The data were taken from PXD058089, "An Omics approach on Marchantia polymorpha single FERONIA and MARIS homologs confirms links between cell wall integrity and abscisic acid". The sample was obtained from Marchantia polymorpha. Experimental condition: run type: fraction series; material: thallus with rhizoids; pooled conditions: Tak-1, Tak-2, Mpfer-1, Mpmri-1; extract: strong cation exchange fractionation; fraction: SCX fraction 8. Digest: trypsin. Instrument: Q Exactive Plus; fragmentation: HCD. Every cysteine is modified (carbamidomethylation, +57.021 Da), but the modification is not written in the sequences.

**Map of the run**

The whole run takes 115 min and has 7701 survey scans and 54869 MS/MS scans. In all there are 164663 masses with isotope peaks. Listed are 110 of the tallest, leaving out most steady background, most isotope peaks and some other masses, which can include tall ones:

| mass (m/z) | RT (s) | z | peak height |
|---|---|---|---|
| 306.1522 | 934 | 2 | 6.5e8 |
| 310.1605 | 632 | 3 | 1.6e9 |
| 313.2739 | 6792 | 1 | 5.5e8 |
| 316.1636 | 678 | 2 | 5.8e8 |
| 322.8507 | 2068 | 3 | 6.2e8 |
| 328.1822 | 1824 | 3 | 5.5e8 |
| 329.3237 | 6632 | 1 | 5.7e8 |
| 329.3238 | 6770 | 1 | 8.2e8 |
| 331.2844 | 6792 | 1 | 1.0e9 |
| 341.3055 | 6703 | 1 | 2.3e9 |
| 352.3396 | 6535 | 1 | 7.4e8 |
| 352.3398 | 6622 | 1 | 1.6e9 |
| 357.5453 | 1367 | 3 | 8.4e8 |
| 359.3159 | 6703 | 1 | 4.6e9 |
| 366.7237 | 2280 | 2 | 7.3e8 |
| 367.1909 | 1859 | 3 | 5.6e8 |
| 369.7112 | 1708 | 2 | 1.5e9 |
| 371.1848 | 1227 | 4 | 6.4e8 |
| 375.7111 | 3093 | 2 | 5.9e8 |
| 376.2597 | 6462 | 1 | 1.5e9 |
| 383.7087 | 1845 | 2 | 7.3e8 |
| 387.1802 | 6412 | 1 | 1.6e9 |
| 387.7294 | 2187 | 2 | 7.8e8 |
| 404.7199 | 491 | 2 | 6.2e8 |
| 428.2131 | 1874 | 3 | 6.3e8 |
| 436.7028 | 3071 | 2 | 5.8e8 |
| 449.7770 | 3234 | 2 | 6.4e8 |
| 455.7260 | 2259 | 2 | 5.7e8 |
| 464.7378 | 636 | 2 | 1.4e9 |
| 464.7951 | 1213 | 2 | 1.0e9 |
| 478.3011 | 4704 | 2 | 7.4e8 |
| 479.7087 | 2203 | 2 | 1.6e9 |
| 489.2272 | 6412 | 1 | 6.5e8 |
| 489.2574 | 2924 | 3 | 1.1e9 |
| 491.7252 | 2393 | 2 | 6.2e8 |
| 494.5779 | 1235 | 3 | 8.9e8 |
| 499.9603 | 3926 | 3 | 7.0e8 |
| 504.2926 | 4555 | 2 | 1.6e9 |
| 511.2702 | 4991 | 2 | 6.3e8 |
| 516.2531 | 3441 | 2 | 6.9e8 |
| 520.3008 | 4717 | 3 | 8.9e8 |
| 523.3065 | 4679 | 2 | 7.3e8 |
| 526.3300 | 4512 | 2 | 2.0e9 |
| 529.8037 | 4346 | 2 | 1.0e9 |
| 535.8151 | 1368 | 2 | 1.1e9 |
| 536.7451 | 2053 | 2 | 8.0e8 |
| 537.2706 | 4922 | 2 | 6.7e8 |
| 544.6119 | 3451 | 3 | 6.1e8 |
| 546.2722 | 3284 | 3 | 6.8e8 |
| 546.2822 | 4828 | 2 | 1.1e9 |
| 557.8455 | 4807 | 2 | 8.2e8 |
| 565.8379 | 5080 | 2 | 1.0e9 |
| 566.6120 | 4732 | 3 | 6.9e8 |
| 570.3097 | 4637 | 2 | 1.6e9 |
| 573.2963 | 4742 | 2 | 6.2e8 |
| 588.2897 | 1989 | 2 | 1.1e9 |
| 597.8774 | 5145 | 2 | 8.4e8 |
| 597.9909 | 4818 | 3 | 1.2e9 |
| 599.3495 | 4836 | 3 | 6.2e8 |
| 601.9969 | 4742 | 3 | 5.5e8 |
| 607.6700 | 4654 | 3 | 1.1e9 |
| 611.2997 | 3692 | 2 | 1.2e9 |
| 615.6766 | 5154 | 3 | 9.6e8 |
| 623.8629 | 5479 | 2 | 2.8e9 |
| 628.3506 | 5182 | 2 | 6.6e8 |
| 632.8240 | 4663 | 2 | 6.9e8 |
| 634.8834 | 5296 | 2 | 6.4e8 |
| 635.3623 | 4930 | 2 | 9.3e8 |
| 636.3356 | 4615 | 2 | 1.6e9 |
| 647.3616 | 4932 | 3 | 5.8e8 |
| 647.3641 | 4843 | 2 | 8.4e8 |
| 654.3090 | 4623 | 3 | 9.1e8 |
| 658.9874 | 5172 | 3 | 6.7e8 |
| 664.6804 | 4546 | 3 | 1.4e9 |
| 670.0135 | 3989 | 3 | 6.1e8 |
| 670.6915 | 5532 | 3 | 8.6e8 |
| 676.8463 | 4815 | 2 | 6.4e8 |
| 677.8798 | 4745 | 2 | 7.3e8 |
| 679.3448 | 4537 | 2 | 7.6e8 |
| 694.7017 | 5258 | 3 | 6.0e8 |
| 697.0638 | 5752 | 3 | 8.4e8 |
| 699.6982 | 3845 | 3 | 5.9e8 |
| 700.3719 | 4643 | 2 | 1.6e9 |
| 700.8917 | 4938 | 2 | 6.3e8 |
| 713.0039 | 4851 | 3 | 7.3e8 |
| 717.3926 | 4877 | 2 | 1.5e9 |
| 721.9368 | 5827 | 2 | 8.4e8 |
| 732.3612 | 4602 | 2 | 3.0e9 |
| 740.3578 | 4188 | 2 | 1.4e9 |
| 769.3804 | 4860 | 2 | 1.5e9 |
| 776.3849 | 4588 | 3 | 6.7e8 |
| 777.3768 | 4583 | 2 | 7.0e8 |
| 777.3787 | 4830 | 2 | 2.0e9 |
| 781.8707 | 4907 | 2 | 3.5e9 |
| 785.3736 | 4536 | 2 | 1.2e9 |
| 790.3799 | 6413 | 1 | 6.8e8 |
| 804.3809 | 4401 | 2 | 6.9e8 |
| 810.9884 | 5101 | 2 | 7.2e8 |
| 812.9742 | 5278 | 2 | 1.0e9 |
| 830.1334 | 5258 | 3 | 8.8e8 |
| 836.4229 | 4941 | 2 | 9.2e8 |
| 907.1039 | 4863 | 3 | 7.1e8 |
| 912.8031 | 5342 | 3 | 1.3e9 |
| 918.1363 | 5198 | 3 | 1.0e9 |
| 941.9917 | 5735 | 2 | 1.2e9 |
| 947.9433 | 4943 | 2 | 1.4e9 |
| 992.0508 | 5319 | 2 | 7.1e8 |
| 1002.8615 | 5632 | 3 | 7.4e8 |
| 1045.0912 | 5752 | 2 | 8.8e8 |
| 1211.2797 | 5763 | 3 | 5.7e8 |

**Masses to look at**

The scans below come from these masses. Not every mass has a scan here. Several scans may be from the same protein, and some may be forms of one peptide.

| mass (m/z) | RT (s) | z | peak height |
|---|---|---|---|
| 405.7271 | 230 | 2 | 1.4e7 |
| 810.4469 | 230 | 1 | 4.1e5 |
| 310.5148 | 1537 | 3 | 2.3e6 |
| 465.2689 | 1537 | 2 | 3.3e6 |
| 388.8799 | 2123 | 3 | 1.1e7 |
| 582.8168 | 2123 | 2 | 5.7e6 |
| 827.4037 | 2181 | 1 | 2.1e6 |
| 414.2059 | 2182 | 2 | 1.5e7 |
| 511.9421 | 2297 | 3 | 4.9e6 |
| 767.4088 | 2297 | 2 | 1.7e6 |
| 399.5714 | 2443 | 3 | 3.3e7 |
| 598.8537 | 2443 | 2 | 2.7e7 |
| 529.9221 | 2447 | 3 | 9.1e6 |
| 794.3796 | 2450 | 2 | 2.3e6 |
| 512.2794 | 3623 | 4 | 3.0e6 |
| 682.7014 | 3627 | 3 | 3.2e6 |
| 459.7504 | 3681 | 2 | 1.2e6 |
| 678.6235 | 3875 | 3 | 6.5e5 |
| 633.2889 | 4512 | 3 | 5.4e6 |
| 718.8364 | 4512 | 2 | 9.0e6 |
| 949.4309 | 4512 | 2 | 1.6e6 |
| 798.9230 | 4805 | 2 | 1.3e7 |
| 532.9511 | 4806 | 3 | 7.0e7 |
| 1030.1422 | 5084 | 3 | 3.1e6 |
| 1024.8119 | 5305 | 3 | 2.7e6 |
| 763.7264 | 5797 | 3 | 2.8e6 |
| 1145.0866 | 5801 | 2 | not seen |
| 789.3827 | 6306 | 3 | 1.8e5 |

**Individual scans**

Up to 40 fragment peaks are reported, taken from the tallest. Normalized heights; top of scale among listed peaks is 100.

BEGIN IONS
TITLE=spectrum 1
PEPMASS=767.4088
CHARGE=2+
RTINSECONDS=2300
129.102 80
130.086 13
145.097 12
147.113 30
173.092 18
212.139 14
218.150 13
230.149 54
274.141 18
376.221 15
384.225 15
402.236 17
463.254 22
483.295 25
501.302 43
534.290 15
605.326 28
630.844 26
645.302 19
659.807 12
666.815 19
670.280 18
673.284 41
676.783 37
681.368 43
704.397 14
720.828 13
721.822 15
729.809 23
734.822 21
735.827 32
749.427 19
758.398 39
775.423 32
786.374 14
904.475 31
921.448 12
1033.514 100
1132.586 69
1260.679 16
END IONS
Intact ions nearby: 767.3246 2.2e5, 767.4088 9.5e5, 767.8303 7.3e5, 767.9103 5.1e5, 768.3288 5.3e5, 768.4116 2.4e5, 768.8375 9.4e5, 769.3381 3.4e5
Sequence: TATKVEEAVAASSAAK, confident, 99%
Peak annotations:
y1 147.113
y2 218.150
y4 376.221
y5 463.254
y6 534.290
y7 605.326
y8 704.397
y9 775.423
y10 904.475
y11 1033.514
y12 1132.586
y13 1260.679
y13 2+ 630.844
y14 2+ 681.368
b2 173.092
b3 274.141
b4 402.236
b5 501.302
y1-H2O 129.102
y1-NH3 130.086
b4-H2O 384.225
b5-H2O 483.295
a2 145.097
precursor-H2O 2+ 758.398
int. TK-H2O 212.139
int. TK 230.149

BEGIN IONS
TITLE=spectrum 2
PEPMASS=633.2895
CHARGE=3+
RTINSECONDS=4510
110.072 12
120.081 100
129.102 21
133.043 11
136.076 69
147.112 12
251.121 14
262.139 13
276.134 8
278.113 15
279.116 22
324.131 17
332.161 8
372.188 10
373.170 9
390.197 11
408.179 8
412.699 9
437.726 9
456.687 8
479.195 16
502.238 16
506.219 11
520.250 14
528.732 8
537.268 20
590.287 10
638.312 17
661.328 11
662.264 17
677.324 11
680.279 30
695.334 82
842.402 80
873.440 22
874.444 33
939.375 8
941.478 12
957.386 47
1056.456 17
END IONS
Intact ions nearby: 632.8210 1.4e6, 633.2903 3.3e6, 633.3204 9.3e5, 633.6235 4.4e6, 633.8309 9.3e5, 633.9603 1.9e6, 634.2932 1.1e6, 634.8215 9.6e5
Sequence: EGHPVCYNVFGTFQDK, confident, 99%
Peak annotations:
y1 147.112
y2 262.139
y3 390.197
y4 537.268
y5 638.312
y6 695.334
y7 842.402
y8 941.478
b3 324.131
b5 520.250
b6 680.279
b8 957.386
b8 2+ 479.195
b9 1056.456
b9 2+ 528.732
y1-H2O 129.102
y3-H2O 372.188
y3-NH3 373.170
y6-H2O 677.324
y7-H2O 2+ 412.699
b5-H2O 502.238
b6-H2O 662.264
b8-H2O 939.375
int. FQ 276.134
int. YN 278.113
immonium H 110.072
immonium F 120.081
immonium C(cam) 133.043
immonium Y 136.076

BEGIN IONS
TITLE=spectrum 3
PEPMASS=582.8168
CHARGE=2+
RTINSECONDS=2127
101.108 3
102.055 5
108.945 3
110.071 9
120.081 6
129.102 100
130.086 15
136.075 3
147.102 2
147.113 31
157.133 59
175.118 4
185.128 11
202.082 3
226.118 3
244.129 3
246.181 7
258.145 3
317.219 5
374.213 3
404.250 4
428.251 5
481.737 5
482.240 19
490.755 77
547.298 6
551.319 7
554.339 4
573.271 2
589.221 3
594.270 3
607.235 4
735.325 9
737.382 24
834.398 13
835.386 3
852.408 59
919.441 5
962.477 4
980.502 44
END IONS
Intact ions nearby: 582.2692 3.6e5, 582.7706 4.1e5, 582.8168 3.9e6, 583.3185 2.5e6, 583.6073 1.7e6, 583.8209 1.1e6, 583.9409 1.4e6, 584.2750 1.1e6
Sequence: AIKDGEFSAVK, confident, 99%
Peak annotations:
y1 147.113
y2 246.181
y3 317.219
y4 404.250
y5 551.319
y7 737.382
y8 852.408
y9 980.502
y9 2+ 490.755
y10 2+ 547.298
b2 185.128
b4 428.251
y1-H2O 129.102
y1-NH3 130.086
y8-H2O 834.398
y8-NH3 835.386
y9-NH3 2+ 482.240
a2 157.133
int. KD 244.129
int. SAV 258.145
immonium K 101.108
immonium E 102.055
immonium F 120.081

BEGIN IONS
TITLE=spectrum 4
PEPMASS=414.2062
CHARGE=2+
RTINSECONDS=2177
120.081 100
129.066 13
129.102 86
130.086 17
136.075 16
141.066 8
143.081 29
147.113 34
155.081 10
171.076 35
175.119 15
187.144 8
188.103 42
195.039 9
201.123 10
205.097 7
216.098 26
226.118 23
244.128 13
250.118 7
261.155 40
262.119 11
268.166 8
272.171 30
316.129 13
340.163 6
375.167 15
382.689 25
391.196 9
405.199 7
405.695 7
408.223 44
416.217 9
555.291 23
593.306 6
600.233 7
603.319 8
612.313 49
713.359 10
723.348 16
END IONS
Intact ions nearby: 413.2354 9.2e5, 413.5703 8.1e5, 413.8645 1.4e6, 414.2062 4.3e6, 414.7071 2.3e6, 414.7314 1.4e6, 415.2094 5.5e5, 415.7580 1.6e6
Sequence: NTGFFNK, confident, 99%
Peak annotations:
y1 147.113
y2 261.155
y3 408.223
y4 555.291
y5 612.313
y6 713.359
b2 216.098
y1-H2O 129.102
y1-NH3 130.086
y2-NH3 244.128
y3-NH3 391.196
a2 188.103
precursor-H2O 2+ 405.199
precursor-NH3 2+ 405.695
int. GF 205.097
int. FN 262.119
immonium F 120.081

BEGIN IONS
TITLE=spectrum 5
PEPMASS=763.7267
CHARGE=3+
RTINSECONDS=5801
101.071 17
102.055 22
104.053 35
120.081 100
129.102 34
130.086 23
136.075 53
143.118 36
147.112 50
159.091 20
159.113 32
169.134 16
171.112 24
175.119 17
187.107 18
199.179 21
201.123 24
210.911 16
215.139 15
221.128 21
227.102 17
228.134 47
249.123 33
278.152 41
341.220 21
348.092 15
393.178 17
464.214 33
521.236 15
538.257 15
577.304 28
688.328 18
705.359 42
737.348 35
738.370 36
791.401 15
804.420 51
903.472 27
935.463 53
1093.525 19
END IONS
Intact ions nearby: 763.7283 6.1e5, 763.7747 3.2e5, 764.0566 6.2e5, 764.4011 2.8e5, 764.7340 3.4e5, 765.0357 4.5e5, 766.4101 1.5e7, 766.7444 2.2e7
Sequence: GIGLLNFTPEGPSAMVQIADMK, confident, 99%
Peak annotations:
y1 147.112
y2 278.152
y3 393.178
y4 464.214
y5 577.304
y6 705.359
y7 804.420
y8 935.463
y10 1093.525
y14 2+ 737.348
b2 171.112
b3 228.134
b4 341.220
y1-H2O 129.102
y1-NH3 130.086
y6-NH3 688.328
y10-H2O 2+ 538.257
a2 143.118
int. FT-CO 221.128
int. PE 227.102
int. FT 249.123
immonium Q 101.071
immonium E 102.055
immonium M 104.053
immonium F 120.081

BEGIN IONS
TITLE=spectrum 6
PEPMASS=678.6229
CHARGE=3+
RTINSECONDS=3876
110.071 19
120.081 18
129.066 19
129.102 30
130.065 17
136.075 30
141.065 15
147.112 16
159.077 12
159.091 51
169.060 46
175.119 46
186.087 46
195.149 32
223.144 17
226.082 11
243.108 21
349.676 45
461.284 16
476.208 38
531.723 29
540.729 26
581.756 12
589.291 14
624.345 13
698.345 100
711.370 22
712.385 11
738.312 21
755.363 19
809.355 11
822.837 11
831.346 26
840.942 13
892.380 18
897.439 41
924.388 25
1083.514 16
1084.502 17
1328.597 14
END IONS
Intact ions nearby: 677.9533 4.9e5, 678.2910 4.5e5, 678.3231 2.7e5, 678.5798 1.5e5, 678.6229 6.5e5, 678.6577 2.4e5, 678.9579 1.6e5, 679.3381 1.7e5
Sequence: unassigned

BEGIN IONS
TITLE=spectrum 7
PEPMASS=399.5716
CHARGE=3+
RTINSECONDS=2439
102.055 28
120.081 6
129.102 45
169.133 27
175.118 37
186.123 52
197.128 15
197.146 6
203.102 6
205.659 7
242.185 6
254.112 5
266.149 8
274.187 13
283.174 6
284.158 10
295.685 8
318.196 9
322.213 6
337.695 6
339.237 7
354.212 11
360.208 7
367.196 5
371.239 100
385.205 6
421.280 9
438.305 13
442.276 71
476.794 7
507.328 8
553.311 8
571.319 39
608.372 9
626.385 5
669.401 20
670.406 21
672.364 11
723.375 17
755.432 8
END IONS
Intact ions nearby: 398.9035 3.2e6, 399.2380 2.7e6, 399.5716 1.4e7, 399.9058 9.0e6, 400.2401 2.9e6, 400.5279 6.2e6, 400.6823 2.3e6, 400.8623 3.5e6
Sequence: KLPVSTEAPVR, confident, 99%
Peak annotations:
y1 175.118
y2 274.187
y3 371.239
y3 2+ 186.123
y4 442.276
y5 571.319
y6 672.364
b2 242.185
b3 339.237
b4 438.305
b6 626.385
b7 755.432
y3-NH3 354.212
y5-H2O 553.311
b3-NH3 322.213
b4-NH3 421.280
b5-H2O 507.328
b6-H2O 608.372
int. PV-CO 169.133
int. PV 197.128
int. PVS-H2O 266.149
int. PVS 284.158
int. PVST 385.205
immonium E 102.055

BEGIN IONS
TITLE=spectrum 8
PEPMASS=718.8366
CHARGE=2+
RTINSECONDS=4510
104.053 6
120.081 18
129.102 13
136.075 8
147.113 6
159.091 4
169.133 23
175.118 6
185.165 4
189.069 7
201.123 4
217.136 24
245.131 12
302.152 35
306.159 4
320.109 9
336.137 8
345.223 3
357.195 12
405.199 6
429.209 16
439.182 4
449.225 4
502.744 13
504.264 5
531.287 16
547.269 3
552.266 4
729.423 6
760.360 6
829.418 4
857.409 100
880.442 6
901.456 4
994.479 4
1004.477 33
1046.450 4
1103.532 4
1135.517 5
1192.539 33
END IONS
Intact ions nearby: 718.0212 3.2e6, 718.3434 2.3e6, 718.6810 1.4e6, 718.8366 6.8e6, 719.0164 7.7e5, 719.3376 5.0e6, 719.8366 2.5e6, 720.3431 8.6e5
Sequence: LMGMFPNDGEVAR, confident, 99%
Peak annotations:
y1 175.118
y3 345.223
y5 531.287
y7 760.360
y8 857.409
y8 2+ 429.209
y9 1004.477
y9 2+ 502.744
y10 1135.517
y11 1192.539
b2 245.131
b3 302.152
a2 217.136
int. MG 189.069
int. MGM 320.109
int. GMF 336.137
immonium M 104.053
immonium F 120.081

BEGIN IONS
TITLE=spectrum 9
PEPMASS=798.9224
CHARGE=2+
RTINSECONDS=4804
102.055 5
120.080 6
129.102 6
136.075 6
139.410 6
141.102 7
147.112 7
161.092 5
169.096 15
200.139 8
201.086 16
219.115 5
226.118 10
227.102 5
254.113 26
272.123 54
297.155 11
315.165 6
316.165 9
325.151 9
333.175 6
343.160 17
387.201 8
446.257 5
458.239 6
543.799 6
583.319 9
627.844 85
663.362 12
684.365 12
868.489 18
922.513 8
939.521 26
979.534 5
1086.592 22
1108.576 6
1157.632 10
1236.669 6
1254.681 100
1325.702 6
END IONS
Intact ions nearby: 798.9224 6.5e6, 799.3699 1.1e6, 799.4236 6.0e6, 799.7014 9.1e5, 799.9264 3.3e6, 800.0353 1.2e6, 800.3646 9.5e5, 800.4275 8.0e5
Sequence: EAAAPAFAALTHLGEK, confident, 99%
Peak annotations:
y1 147.112
y3 333.175
y4 446.257
y5 583.319
y6 684.365
y8 868.489
y9 939.521
y10 1086.592
y10 2+ 543.799
y11 1157.632
y12 1254.681
y12 2+ 627.844
y13 2+ 663.362
b2 201.086
b3 272.123
b4 343.160
y1-H2O 129.102
y3-H2O 315.165
y12-H2O 1236.669
b3-H2O 254.113
b4-H2O 325.151
a1 102.055
int. AP-CO 141.102
int. AP 169.096
int. PAF 316.165
int. APAF 387.201
int. PAFAA 458.239
immonium F 120.080

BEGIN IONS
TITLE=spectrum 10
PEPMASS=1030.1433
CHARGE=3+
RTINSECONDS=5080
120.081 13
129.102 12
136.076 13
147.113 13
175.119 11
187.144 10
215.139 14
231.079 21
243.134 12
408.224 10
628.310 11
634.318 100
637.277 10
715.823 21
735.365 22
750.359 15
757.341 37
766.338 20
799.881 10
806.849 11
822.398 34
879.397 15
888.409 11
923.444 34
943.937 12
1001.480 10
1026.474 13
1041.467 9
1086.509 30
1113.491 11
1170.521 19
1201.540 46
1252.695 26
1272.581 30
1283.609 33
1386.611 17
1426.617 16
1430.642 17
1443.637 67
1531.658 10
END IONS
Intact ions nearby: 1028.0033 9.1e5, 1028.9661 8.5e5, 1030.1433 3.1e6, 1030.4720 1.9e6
Sequence: LECPHLEFSGLM(+15.99)TIGNADYTSTPENFK isolated at M+1, confident, 99%
Peak annotations:
y1 147.113
y3 408.224
y5 634.318
y6 735.365
y7 822.398
y8 923.444
y9 1086.509
y10 1201.540
y11 1272.581
y12 1386.611
y13 1443.637
b2 243.134
b5 637.277
b6 750.359
b7 879.397
b8 1026.474
b9 1113.491
b10 1170.521
b11 1283.609
b12 1430.642
b12 2+ 715.823
b17 2+ 943.937
y1-H2O 129.102
y13-NH3 1426.617
b13-H2O 2+ 757.341
a2 215.139
immonium F 120.081
immonium Y 136.076

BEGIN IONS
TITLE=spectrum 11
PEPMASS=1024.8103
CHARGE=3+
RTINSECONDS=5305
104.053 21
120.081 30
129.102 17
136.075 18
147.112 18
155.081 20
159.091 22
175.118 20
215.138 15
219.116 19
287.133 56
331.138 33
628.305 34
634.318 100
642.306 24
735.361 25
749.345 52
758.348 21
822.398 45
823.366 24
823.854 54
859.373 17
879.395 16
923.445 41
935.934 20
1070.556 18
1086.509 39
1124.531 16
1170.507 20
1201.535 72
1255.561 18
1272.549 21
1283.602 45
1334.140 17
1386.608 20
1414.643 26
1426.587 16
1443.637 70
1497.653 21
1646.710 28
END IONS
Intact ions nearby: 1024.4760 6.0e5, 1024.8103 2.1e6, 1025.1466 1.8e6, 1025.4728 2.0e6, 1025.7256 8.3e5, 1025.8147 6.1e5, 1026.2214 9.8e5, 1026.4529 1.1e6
Sequence: LECPHLEFSGLMTIGNADYTSTPENFK isolated at M+1, confident, 99%
Peak annotations:
y1 147.112
y5 634.318
y6 735.361
y7 822.398
y8 923.445
y9 1086.509
y10 1201.535
y12 1386.608
y13 1443.637
b7 879.395
b10 1170.507
b11 1283.602
b11 2+ 642.306
b12 1414.643
b13 2+ 758.348
b17 2+ 935.934
y1-H2O 129.102
y11-NH3 1255.561
y13-NH3 1426.587
b13-H2O 2+ 749.345
a2 215.138
immonium M 104.053
immonium F 120.081
immonium Y 136.075

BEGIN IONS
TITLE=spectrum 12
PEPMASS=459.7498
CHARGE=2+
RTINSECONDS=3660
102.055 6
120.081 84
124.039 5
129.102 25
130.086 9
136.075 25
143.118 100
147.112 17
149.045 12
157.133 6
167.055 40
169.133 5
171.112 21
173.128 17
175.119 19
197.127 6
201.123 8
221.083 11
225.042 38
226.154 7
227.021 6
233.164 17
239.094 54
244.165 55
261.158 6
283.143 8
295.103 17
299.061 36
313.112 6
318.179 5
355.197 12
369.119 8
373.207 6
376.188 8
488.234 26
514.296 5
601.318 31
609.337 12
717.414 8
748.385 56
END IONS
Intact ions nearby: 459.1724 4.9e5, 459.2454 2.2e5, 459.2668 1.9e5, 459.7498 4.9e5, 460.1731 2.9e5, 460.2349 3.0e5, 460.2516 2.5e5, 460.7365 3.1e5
Sequence: GIFLDEPK, confident, 99%
Peak annotations:
y1 147.112
y2 244.165
y3 373.207
y4 488.234
y5 601.318
y6 748.385
b2 171.112
b3 318.179
y1-H2O 129.102
y1-NH3 130.086
y2-H2O 226.154
y3-H2O 355.197
a2 143.118
int. IF-CO 233.164
int. IF 261.158
int. FLD 376.188
immonium E 102.055
immonium F 120.081

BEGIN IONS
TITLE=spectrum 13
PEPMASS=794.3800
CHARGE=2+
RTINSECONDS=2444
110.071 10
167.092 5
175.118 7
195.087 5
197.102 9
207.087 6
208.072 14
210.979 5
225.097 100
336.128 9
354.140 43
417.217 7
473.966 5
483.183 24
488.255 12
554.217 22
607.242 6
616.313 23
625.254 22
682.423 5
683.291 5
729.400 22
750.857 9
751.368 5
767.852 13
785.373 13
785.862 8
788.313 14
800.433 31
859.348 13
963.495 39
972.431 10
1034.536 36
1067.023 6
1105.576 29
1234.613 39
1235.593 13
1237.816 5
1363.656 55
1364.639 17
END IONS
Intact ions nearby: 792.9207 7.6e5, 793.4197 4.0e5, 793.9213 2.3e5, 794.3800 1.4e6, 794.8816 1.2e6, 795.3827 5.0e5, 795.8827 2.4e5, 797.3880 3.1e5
Sequence: SHEEAAYAIQAANGR, confident, 99%
Peak annotations:
y1 175.118
y4 417.217
y5 488.255
y6 616.313
y7 729.400
y8 800.433
y9 963.495
y10 1034.536
y11 1105.576
y12 1234.613
y13 1363.656
y14 2+ 750.857
b2 225.097
b3 354.140
b4 483.183
b5 554.217
b6 625.254
b7 788.313
b8 859.348
b9 972.431
b2-H2O 207.087
b3-H2O 336.128
b6-H2O 607.242
a2 197.102
precursor-H2O 2+ 785.373
precursor-NH3 2+ 785.862
immonium H 110.071

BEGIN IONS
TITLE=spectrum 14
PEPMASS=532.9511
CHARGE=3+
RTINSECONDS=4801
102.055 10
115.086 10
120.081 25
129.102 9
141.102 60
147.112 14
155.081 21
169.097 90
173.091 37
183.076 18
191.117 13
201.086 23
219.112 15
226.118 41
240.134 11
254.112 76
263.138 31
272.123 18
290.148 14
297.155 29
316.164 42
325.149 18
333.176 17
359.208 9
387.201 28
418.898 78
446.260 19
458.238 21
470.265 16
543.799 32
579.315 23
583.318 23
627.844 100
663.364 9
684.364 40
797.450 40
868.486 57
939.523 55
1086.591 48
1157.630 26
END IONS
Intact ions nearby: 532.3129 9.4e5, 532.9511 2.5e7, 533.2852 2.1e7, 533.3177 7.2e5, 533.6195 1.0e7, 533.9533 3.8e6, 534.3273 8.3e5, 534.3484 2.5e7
Same neutral mass as scan 9, at another charge and at about the same time. Recurring here: that scan's y6, y8, y9, y10, y10 2+, y11, y12 2+ and y13 2+.
Sequence: EAAAPAFAALTHLGEK, confident, 99%
Peak annotations:
y1 147.112
y3 333.176
y4 446.260
y5 583.318
y6 684.364
y7 797.450
y8 868.486
y9 939.523
y9 2+ 470.265
y10 1086.591
y10 2+ 543.799
y11 1157.630
y11 2+ 579.315
y12 2+ 627.844
y13 2+ 663.364
b2 201.086
b3 272.123
y1-H2O 129.102
b2-H2O 183.076
b3-H2O 254.112
b4-H2O 325.149
a1 102.055
a2 173.091
int. AP-CO 141.102
int. AP 169.097
int. AF-CO 191.117
int. AF 219.112
int. AAP 240.134
int. AFA 290.148
int. PAF 316.164
int. APAF 387.201
int. PAFAA 458.238
immonium F 120.081

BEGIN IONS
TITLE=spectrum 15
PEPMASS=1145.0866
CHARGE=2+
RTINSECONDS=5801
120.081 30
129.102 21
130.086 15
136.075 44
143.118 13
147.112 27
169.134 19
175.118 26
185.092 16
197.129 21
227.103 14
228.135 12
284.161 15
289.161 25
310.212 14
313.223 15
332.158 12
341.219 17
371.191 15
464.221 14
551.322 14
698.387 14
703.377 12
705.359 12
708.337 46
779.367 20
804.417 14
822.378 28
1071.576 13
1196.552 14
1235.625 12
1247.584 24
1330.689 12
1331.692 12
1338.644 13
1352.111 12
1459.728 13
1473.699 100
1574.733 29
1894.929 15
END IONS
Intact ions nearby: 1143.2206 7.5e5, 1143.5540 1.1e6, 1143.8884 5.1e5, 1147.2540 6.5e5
The same neutral mass as scan 5, in a different charge state and at about the same time. Shared peaks include scan 5's b3, b4, y1, y4, y6 and y7.
Sequence: GIGLLNFTPEGPSAMVQIADMK, fairly confident, 90%
Peak annotations:
y1 147.112
y4 464.221
y6 705.359
y7 804.417
y14 1473.699
y15 1574.733
b3 228.135
b4 341.219
y1-H2O 129.102
y1-NH3 130.086
y15-NH3 2+ 779.367
b6-NH3 551.322
b7-NH3 698.387
a2 143.118
a4 313.223
int. PS 185.092
int. PE 227.103
immonium F 120.081

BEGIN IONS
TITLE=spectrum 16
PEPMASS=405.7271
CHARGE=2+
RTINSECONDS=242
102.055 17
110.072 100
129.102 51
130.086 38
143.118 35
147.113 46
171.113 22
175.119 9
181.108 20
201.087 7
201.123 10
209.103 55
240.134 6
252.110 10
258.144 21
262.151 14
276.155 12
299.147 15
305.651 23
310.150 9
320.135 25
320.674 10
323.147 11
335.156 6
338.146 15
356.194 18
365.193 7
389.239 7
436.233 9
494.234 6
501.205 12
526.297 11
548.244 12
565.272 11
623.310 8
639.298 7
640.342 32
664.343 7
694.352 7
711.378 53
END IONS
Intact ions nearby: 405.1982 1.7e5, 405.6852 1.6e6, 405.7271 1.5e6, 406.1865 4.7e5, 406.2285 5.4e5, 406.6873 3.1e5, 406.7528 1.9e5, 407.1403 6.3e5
Sequence: VANHLEK, confident, 99%
Peak annotations:
y1 147.113
y2 276.155
y3 389.239
y4 526.297
y5 640.342
y5 2+ 320.674
y6 711.378
y6 2+ 356.194
b2 171.113
b6 664.343
y1-H2O 129.102
y1-NH3 130.086
y2-H2O 258.144
y5-NH3 623.310
y6-NH3 694.352
a2 143.118
int. NH 252.110
int. ANH 323.147
int. NHL 365.193
int. ANHL 436.233
int. NHLE 494.234
immonium E 102.055
immonium H 110.072

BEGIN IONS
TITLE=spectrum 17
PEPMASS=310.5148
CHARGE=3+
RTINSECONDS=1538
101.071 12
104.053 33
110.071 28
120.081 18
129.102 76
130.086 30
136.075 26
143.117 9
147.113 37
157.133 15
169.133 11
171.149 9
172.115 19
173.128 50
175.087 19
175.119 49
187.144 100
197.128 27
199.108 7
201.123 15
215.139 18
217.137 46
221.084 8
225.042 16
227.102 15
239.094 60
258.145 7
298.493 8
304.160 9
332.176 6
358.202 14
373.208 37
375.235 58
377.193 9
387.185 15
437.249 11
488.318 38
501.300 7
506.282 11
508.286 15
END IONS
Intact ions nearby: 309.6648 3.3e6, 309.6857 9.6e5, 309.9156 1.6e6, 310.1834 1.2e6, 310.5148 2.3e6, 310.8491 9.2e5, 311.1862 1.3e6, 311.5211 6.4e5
Sequence: TLTVPSSPK, fairly confident, 90%
Peak annotations:
y1 147.113
y5 2+ 258.145
y7 2+ 358.202
b2 215.139
y1-H2O 129.102
y1-NH3 130.086
b2-H2O 197.128
a2 187.144

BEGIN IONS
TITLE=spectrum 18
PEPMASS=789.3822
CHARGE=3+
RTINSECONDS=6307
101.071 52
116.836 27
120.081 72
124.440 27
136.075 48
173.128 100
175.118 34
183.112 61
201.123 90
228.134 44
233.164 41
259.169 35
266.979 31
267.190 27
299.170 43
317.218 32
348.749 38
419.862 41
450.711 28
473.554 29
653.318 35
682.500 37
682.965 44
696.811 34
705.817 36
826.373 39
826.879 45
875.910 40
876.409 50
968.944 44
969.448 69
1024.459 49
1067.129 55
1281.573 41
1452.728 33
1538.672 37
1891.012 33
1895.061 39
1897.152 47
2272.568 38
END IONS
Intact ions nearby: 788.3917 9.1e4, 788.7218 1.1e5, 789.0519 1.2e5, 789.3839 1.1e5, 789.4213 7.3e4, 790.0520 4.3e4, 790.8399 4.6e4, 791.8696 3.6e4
Sequence: unassigned

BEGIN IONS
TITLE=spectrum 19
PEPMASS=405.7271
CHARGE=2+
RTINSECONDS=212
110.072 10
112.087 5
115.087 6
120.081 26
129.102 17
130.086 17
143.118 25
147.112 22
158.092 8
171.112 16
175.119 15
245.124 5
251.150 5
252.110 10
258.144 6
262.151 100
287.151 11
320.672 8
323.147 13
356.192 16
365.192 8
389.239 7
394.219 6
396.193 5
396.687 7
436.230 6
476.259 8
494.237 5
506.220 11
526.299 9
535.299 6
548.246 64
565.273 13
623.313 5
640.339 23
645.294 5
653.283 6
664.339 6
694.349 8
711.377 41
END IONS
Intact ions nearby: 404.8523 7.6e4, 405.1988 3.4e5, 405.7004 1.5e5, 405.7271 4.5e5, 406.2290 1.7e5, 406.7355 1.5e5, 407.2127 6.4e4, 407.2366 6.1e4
Same precursor as scan 16. Shared peaks include scan 16's b6, y1, y3, y4, y5, y5 2+, y6 and y6 2+.
Sequence: VANHLEK, confident, 99%
Peak annotations:
y1 147.112
y3 389.239
y4 526.299
y5 640.339
y5 2+ 320.672
y6 711.377
y6 2+ 356.192
b2 171.112
b5 535.299
b6 664.339
y1-H2O 129.102
y1-NH3 130.086
y2-H2O 258.144
y5-NH3 623.313
y6-NH3 694.349
a2 143.118
int. ANH 323.147
int. NHL 365.192
int. ANHL 436.230
int. NHLE 494.237
immonium H 110.072

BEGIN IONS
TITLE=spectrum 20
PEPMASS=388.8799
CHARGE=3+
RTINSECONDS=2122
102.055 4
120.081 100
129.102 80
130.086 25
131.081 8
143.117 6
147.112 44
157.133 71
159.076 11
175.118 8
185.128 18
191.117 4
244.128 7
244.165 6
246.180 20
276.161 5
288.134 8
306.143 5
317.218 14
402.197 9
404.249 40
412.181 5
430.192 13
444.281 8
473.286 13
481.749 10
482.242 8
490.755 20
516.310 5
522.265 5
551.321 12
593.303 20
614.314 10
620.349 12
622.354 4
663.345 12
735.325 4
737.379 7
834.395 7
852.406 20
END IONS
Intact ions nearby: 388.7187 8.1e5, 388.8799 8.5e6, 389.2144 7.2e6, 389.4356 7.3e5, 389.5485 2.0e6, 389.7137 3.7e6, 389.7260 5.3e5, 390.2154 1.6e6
Same neutral mass as scan 3, in a different charge state and at about the same time. The peaks in common include that scan's y1, y2, y3, y4, y5, y7, y8 and y9 2+.
Sequence: AIKDGEFSAVK, confident, 99%
Peak annotations:
y1 147.112
y2 246.180
y3 317.218
y4 404.249
y5 551.321
y5 2+ 276.161
y7 737.379
y8 852.406
y9 2+ 490.755
b2 185.128
b6 614.314
y1-H2O 129.102
y1-NH3 130.086
y8-H2O 834.395
y9-H2O 2+ 481.749
y9-NH3 2+ 482.242
a2 157.133
int. SA-CO 131.081
int. SA 159.076
int. KD 244.128
int. FSA-H2O 288.134
int. FSA 306.143
int. KDGE 430.192
immonium E 102.055
immonium F 120.081

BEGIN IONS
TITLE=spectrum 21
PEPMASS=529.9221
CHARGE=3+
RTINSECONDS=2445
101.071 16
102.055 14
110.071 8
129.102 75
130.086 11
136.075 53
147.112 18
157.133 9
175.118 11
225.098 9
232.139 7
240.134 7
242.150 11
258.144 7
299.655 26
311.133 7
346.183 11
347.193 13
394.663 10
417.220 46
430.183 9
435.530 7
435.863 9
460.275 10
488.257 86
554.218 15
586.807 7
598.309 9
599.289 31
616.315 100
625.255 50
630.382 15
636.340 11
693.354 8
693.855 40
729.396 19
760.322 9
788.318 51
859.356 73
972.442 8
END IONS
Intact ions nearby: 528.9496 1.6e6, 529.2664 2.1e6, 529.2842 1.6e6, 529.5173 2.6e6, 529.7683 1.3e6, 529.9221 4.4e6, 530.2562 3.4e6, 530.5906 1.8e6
Same neutral mass as scan 13, in a different charge state and at about the same time. Shared peaks include scan 13's b7, b8, b9, y1, y4, y5, y6 and y7.
Sequence: SHEEAAYAIQAANGR, confident, 99%
Peak annotations:
y1 175.118
y2 232.139
y3 346.183
y4 417.220
y5 488.257
y6 616.315
y7 729.396
b2 225.098
b5 554.218
b6 625.255
b7 788.318
b7 2+ 394.663
b8 859.356
b8 2+ 430.183
b9 972.442
y6-NH3 599.289
a7 760.322
int. IQ 242.150
immonium Q 101.071
immonium E 102.055
immonium H 110.071
immonium Y 136.075

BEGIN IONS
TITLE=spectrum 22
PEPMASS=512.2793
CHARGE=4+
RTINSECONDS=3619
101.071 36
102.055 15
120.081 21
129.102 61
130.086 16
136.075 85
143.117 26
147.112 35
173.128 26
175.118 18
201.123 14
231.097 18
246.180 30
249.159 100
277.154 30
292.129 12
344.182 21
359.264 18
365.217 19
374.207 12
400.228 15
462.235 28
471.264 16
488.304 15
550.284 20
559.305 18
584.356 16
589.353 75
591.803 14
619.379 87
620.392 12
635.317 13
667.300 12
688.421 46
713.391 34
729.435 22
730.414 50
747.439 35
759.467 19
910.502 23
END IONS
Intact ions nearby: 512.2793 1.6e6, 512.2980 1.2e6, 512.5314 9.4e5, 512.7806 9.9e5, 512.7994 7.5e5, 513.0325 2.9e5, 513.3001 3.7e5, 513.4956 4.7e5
Sequence: KVTETPKDAETSAVTELVK, confident, 99%
Peak annotations:
y1 147.112
y2 246.180
y3 359.264
y4 488.304
y5 589.353
y6 688.421
b5 559.305
b10 2+ 550.284
y1-H2O 129.102
y1-NH3 130.086
b11-H2O 2+ 591.803
b12-H2O 2+ 635.317
int. TEL 344.182
immonium E 102.055

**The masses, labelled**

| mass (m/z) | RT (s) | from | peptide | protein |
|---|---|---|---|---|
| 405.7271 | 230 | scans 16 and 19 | VANHLEK | Pyridoxal phosphate homeostasis protein (A0AAF6APE3) |
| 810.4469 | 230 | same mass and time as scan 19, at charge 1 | VANHLEK | Pyridoxal phosphate homeostasis protein (A0AAF6APE3) |
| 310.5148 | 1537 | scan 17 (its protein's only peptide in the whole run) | TLTVPSSPK | TPX2 C-terminal domain-containing protein (A0AAF6ATZ1) (rests on one peptide) |
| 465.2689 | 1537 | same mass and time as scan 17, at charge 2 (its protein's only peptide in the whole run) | TLTVPSSPK | TPX2 C-terminal domain-containing protein (A0AAF6ATZ1) (rests on one peptide) |
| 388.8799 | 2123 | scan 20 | AIKDGEFSAVK | CRAL-TRIO domain-containing protein (A0A176WE05) |
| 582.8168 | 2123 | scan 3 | AIKDGEFSAVK | CRAL-TRIO domain-containing protein (A0A176WE05) |
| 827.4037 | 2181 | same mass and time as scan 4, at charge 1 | NTGFFNK | CRAL-TRIO domain-containing protein (A0A176WE05) |
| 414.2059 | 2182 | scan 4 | NTGFFNK | CRAL-TRIO domain-containing protein (A0A176WE05) |
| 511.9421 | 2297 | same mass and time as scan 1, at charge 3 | TATKVEEAVAASSAAK | CRAL-TRIO domain-containing protein (A0A176WE05) |
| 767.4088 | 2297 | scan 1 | TATKVEEAVAASSAAK | CRAL-TRIO domain-containing protein (A0A176WE05) |
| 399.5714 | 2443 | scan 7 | KLPVSTEAPVR | CRAL-TRIO domain-containing protein (A0A176WE05) |
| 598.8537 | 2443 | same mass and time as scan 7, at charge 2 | KLPVSTEAPVR | CRAL-TRIO domain-containing protein (A0A176WE05) |
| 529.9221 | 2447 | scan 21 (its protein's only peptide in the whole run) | SHEEAAYAIQAANGR | RRM domain-containing protein (A0A176WDG9) (rests on one peptide) |
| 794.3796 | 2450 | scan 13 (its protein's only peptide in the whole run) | SHEEAAYAIQAANGR | RRM domain-containing protein (A0A176WDG9) (rests on one peptide) |
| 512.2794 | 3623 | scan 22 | KVTETPKDAETSAVTELVK | CRAL-TRIO domain-containing protein (A0A176WE05) |
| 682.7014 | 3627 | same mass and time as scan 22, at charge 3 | KVTETPKDAETSAVTELVK | CRAL-TRIO domain-containing protein (A0A176WE05) |
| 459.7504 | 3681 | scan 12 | GIFLDEPK | NADH-ubiquinone oxidoreductase 21kDa subunit N-terminal domain-containing protein (A0A2R6XMI3) |
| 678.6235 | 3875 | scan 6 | unknown | - |
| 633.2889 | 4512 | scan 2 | EGHPVCYNVFGTFQDK | CRAL-TRIO domain-containing protein (A0A176WE05) |
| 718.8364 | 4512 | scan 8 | LMGMFPNDGEVAR | NADH-ubiquinone oxidoreductase 21kDa subunit N-terminal domain-containing protein (A0A2R6XMI3) |
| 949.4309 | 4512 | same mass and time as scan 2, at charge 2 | EGHPVCYNVFGTFQDK | CRAL-TRIO domain-containing protein (A0A176WE05) |
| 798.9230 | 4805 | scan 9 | EAAAPAFAALTHLGEK | CRAL-TRIO domain-containing protein (A0A176WE05) |
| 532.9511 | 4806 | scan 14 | EAAAPAFAALTHLGEK | CRAL-TRIO domain-containing protein (A0A176WE05) |
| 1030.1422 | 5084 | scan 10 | LECPHLEFSGLM(+15.99)TIGNADYTSTPENFK isolated at M+1 | Pyridoxal phosphate homeostasis protein (A0AAF6APE3) |
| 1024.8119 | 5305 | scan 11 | LECPHLEFSGLMTIGNADYTSTPENFK isolated at M+1 | Pyridoxal phosphate homeostasis protein (A0AAF6APE3) |
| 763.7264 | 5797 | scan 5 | GIGLLNFTPEGPSAMVQIADMK | CRAL-TRIO domain-containing protein (A0A176WE05) |
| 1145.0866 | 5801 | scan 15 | GIGLLNFTPEGPSAMVQIADMK | CRAL-TRIO domain-containing protein (A0A176WE05) |
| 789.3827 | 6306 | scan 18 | unknown | - |

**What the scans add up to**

- Scans 1, 2, 3, 4, 5, 7, 9, 14, 15, 20 and 22: 8 peptides of CRAL-TRIO domain-containing protein (AXG93_725s1190, A0A176WE05). These scans cover residues 6-21, 166-195, 287-302, 502-517, 544-572 and 725-735 of its 769 residues.
- Scans 8 and 12: 2 peptides of NADH-ubiquinone oxidoreductase 21kDa subunit N-terminal domain-containing protein (MARPO_0008s0024, A0A2R6XMI3). These scans cover residues 2-9 and 82-94 of its 97 residues.
- Scans 10, 11, 16 and 19: 2 peptides of Pyridoxal phosphate homeostasis protein (Mp_1g12520, A0AAF6APE3). These scans cover residues 136-142 and 183-209 of its 266 residues.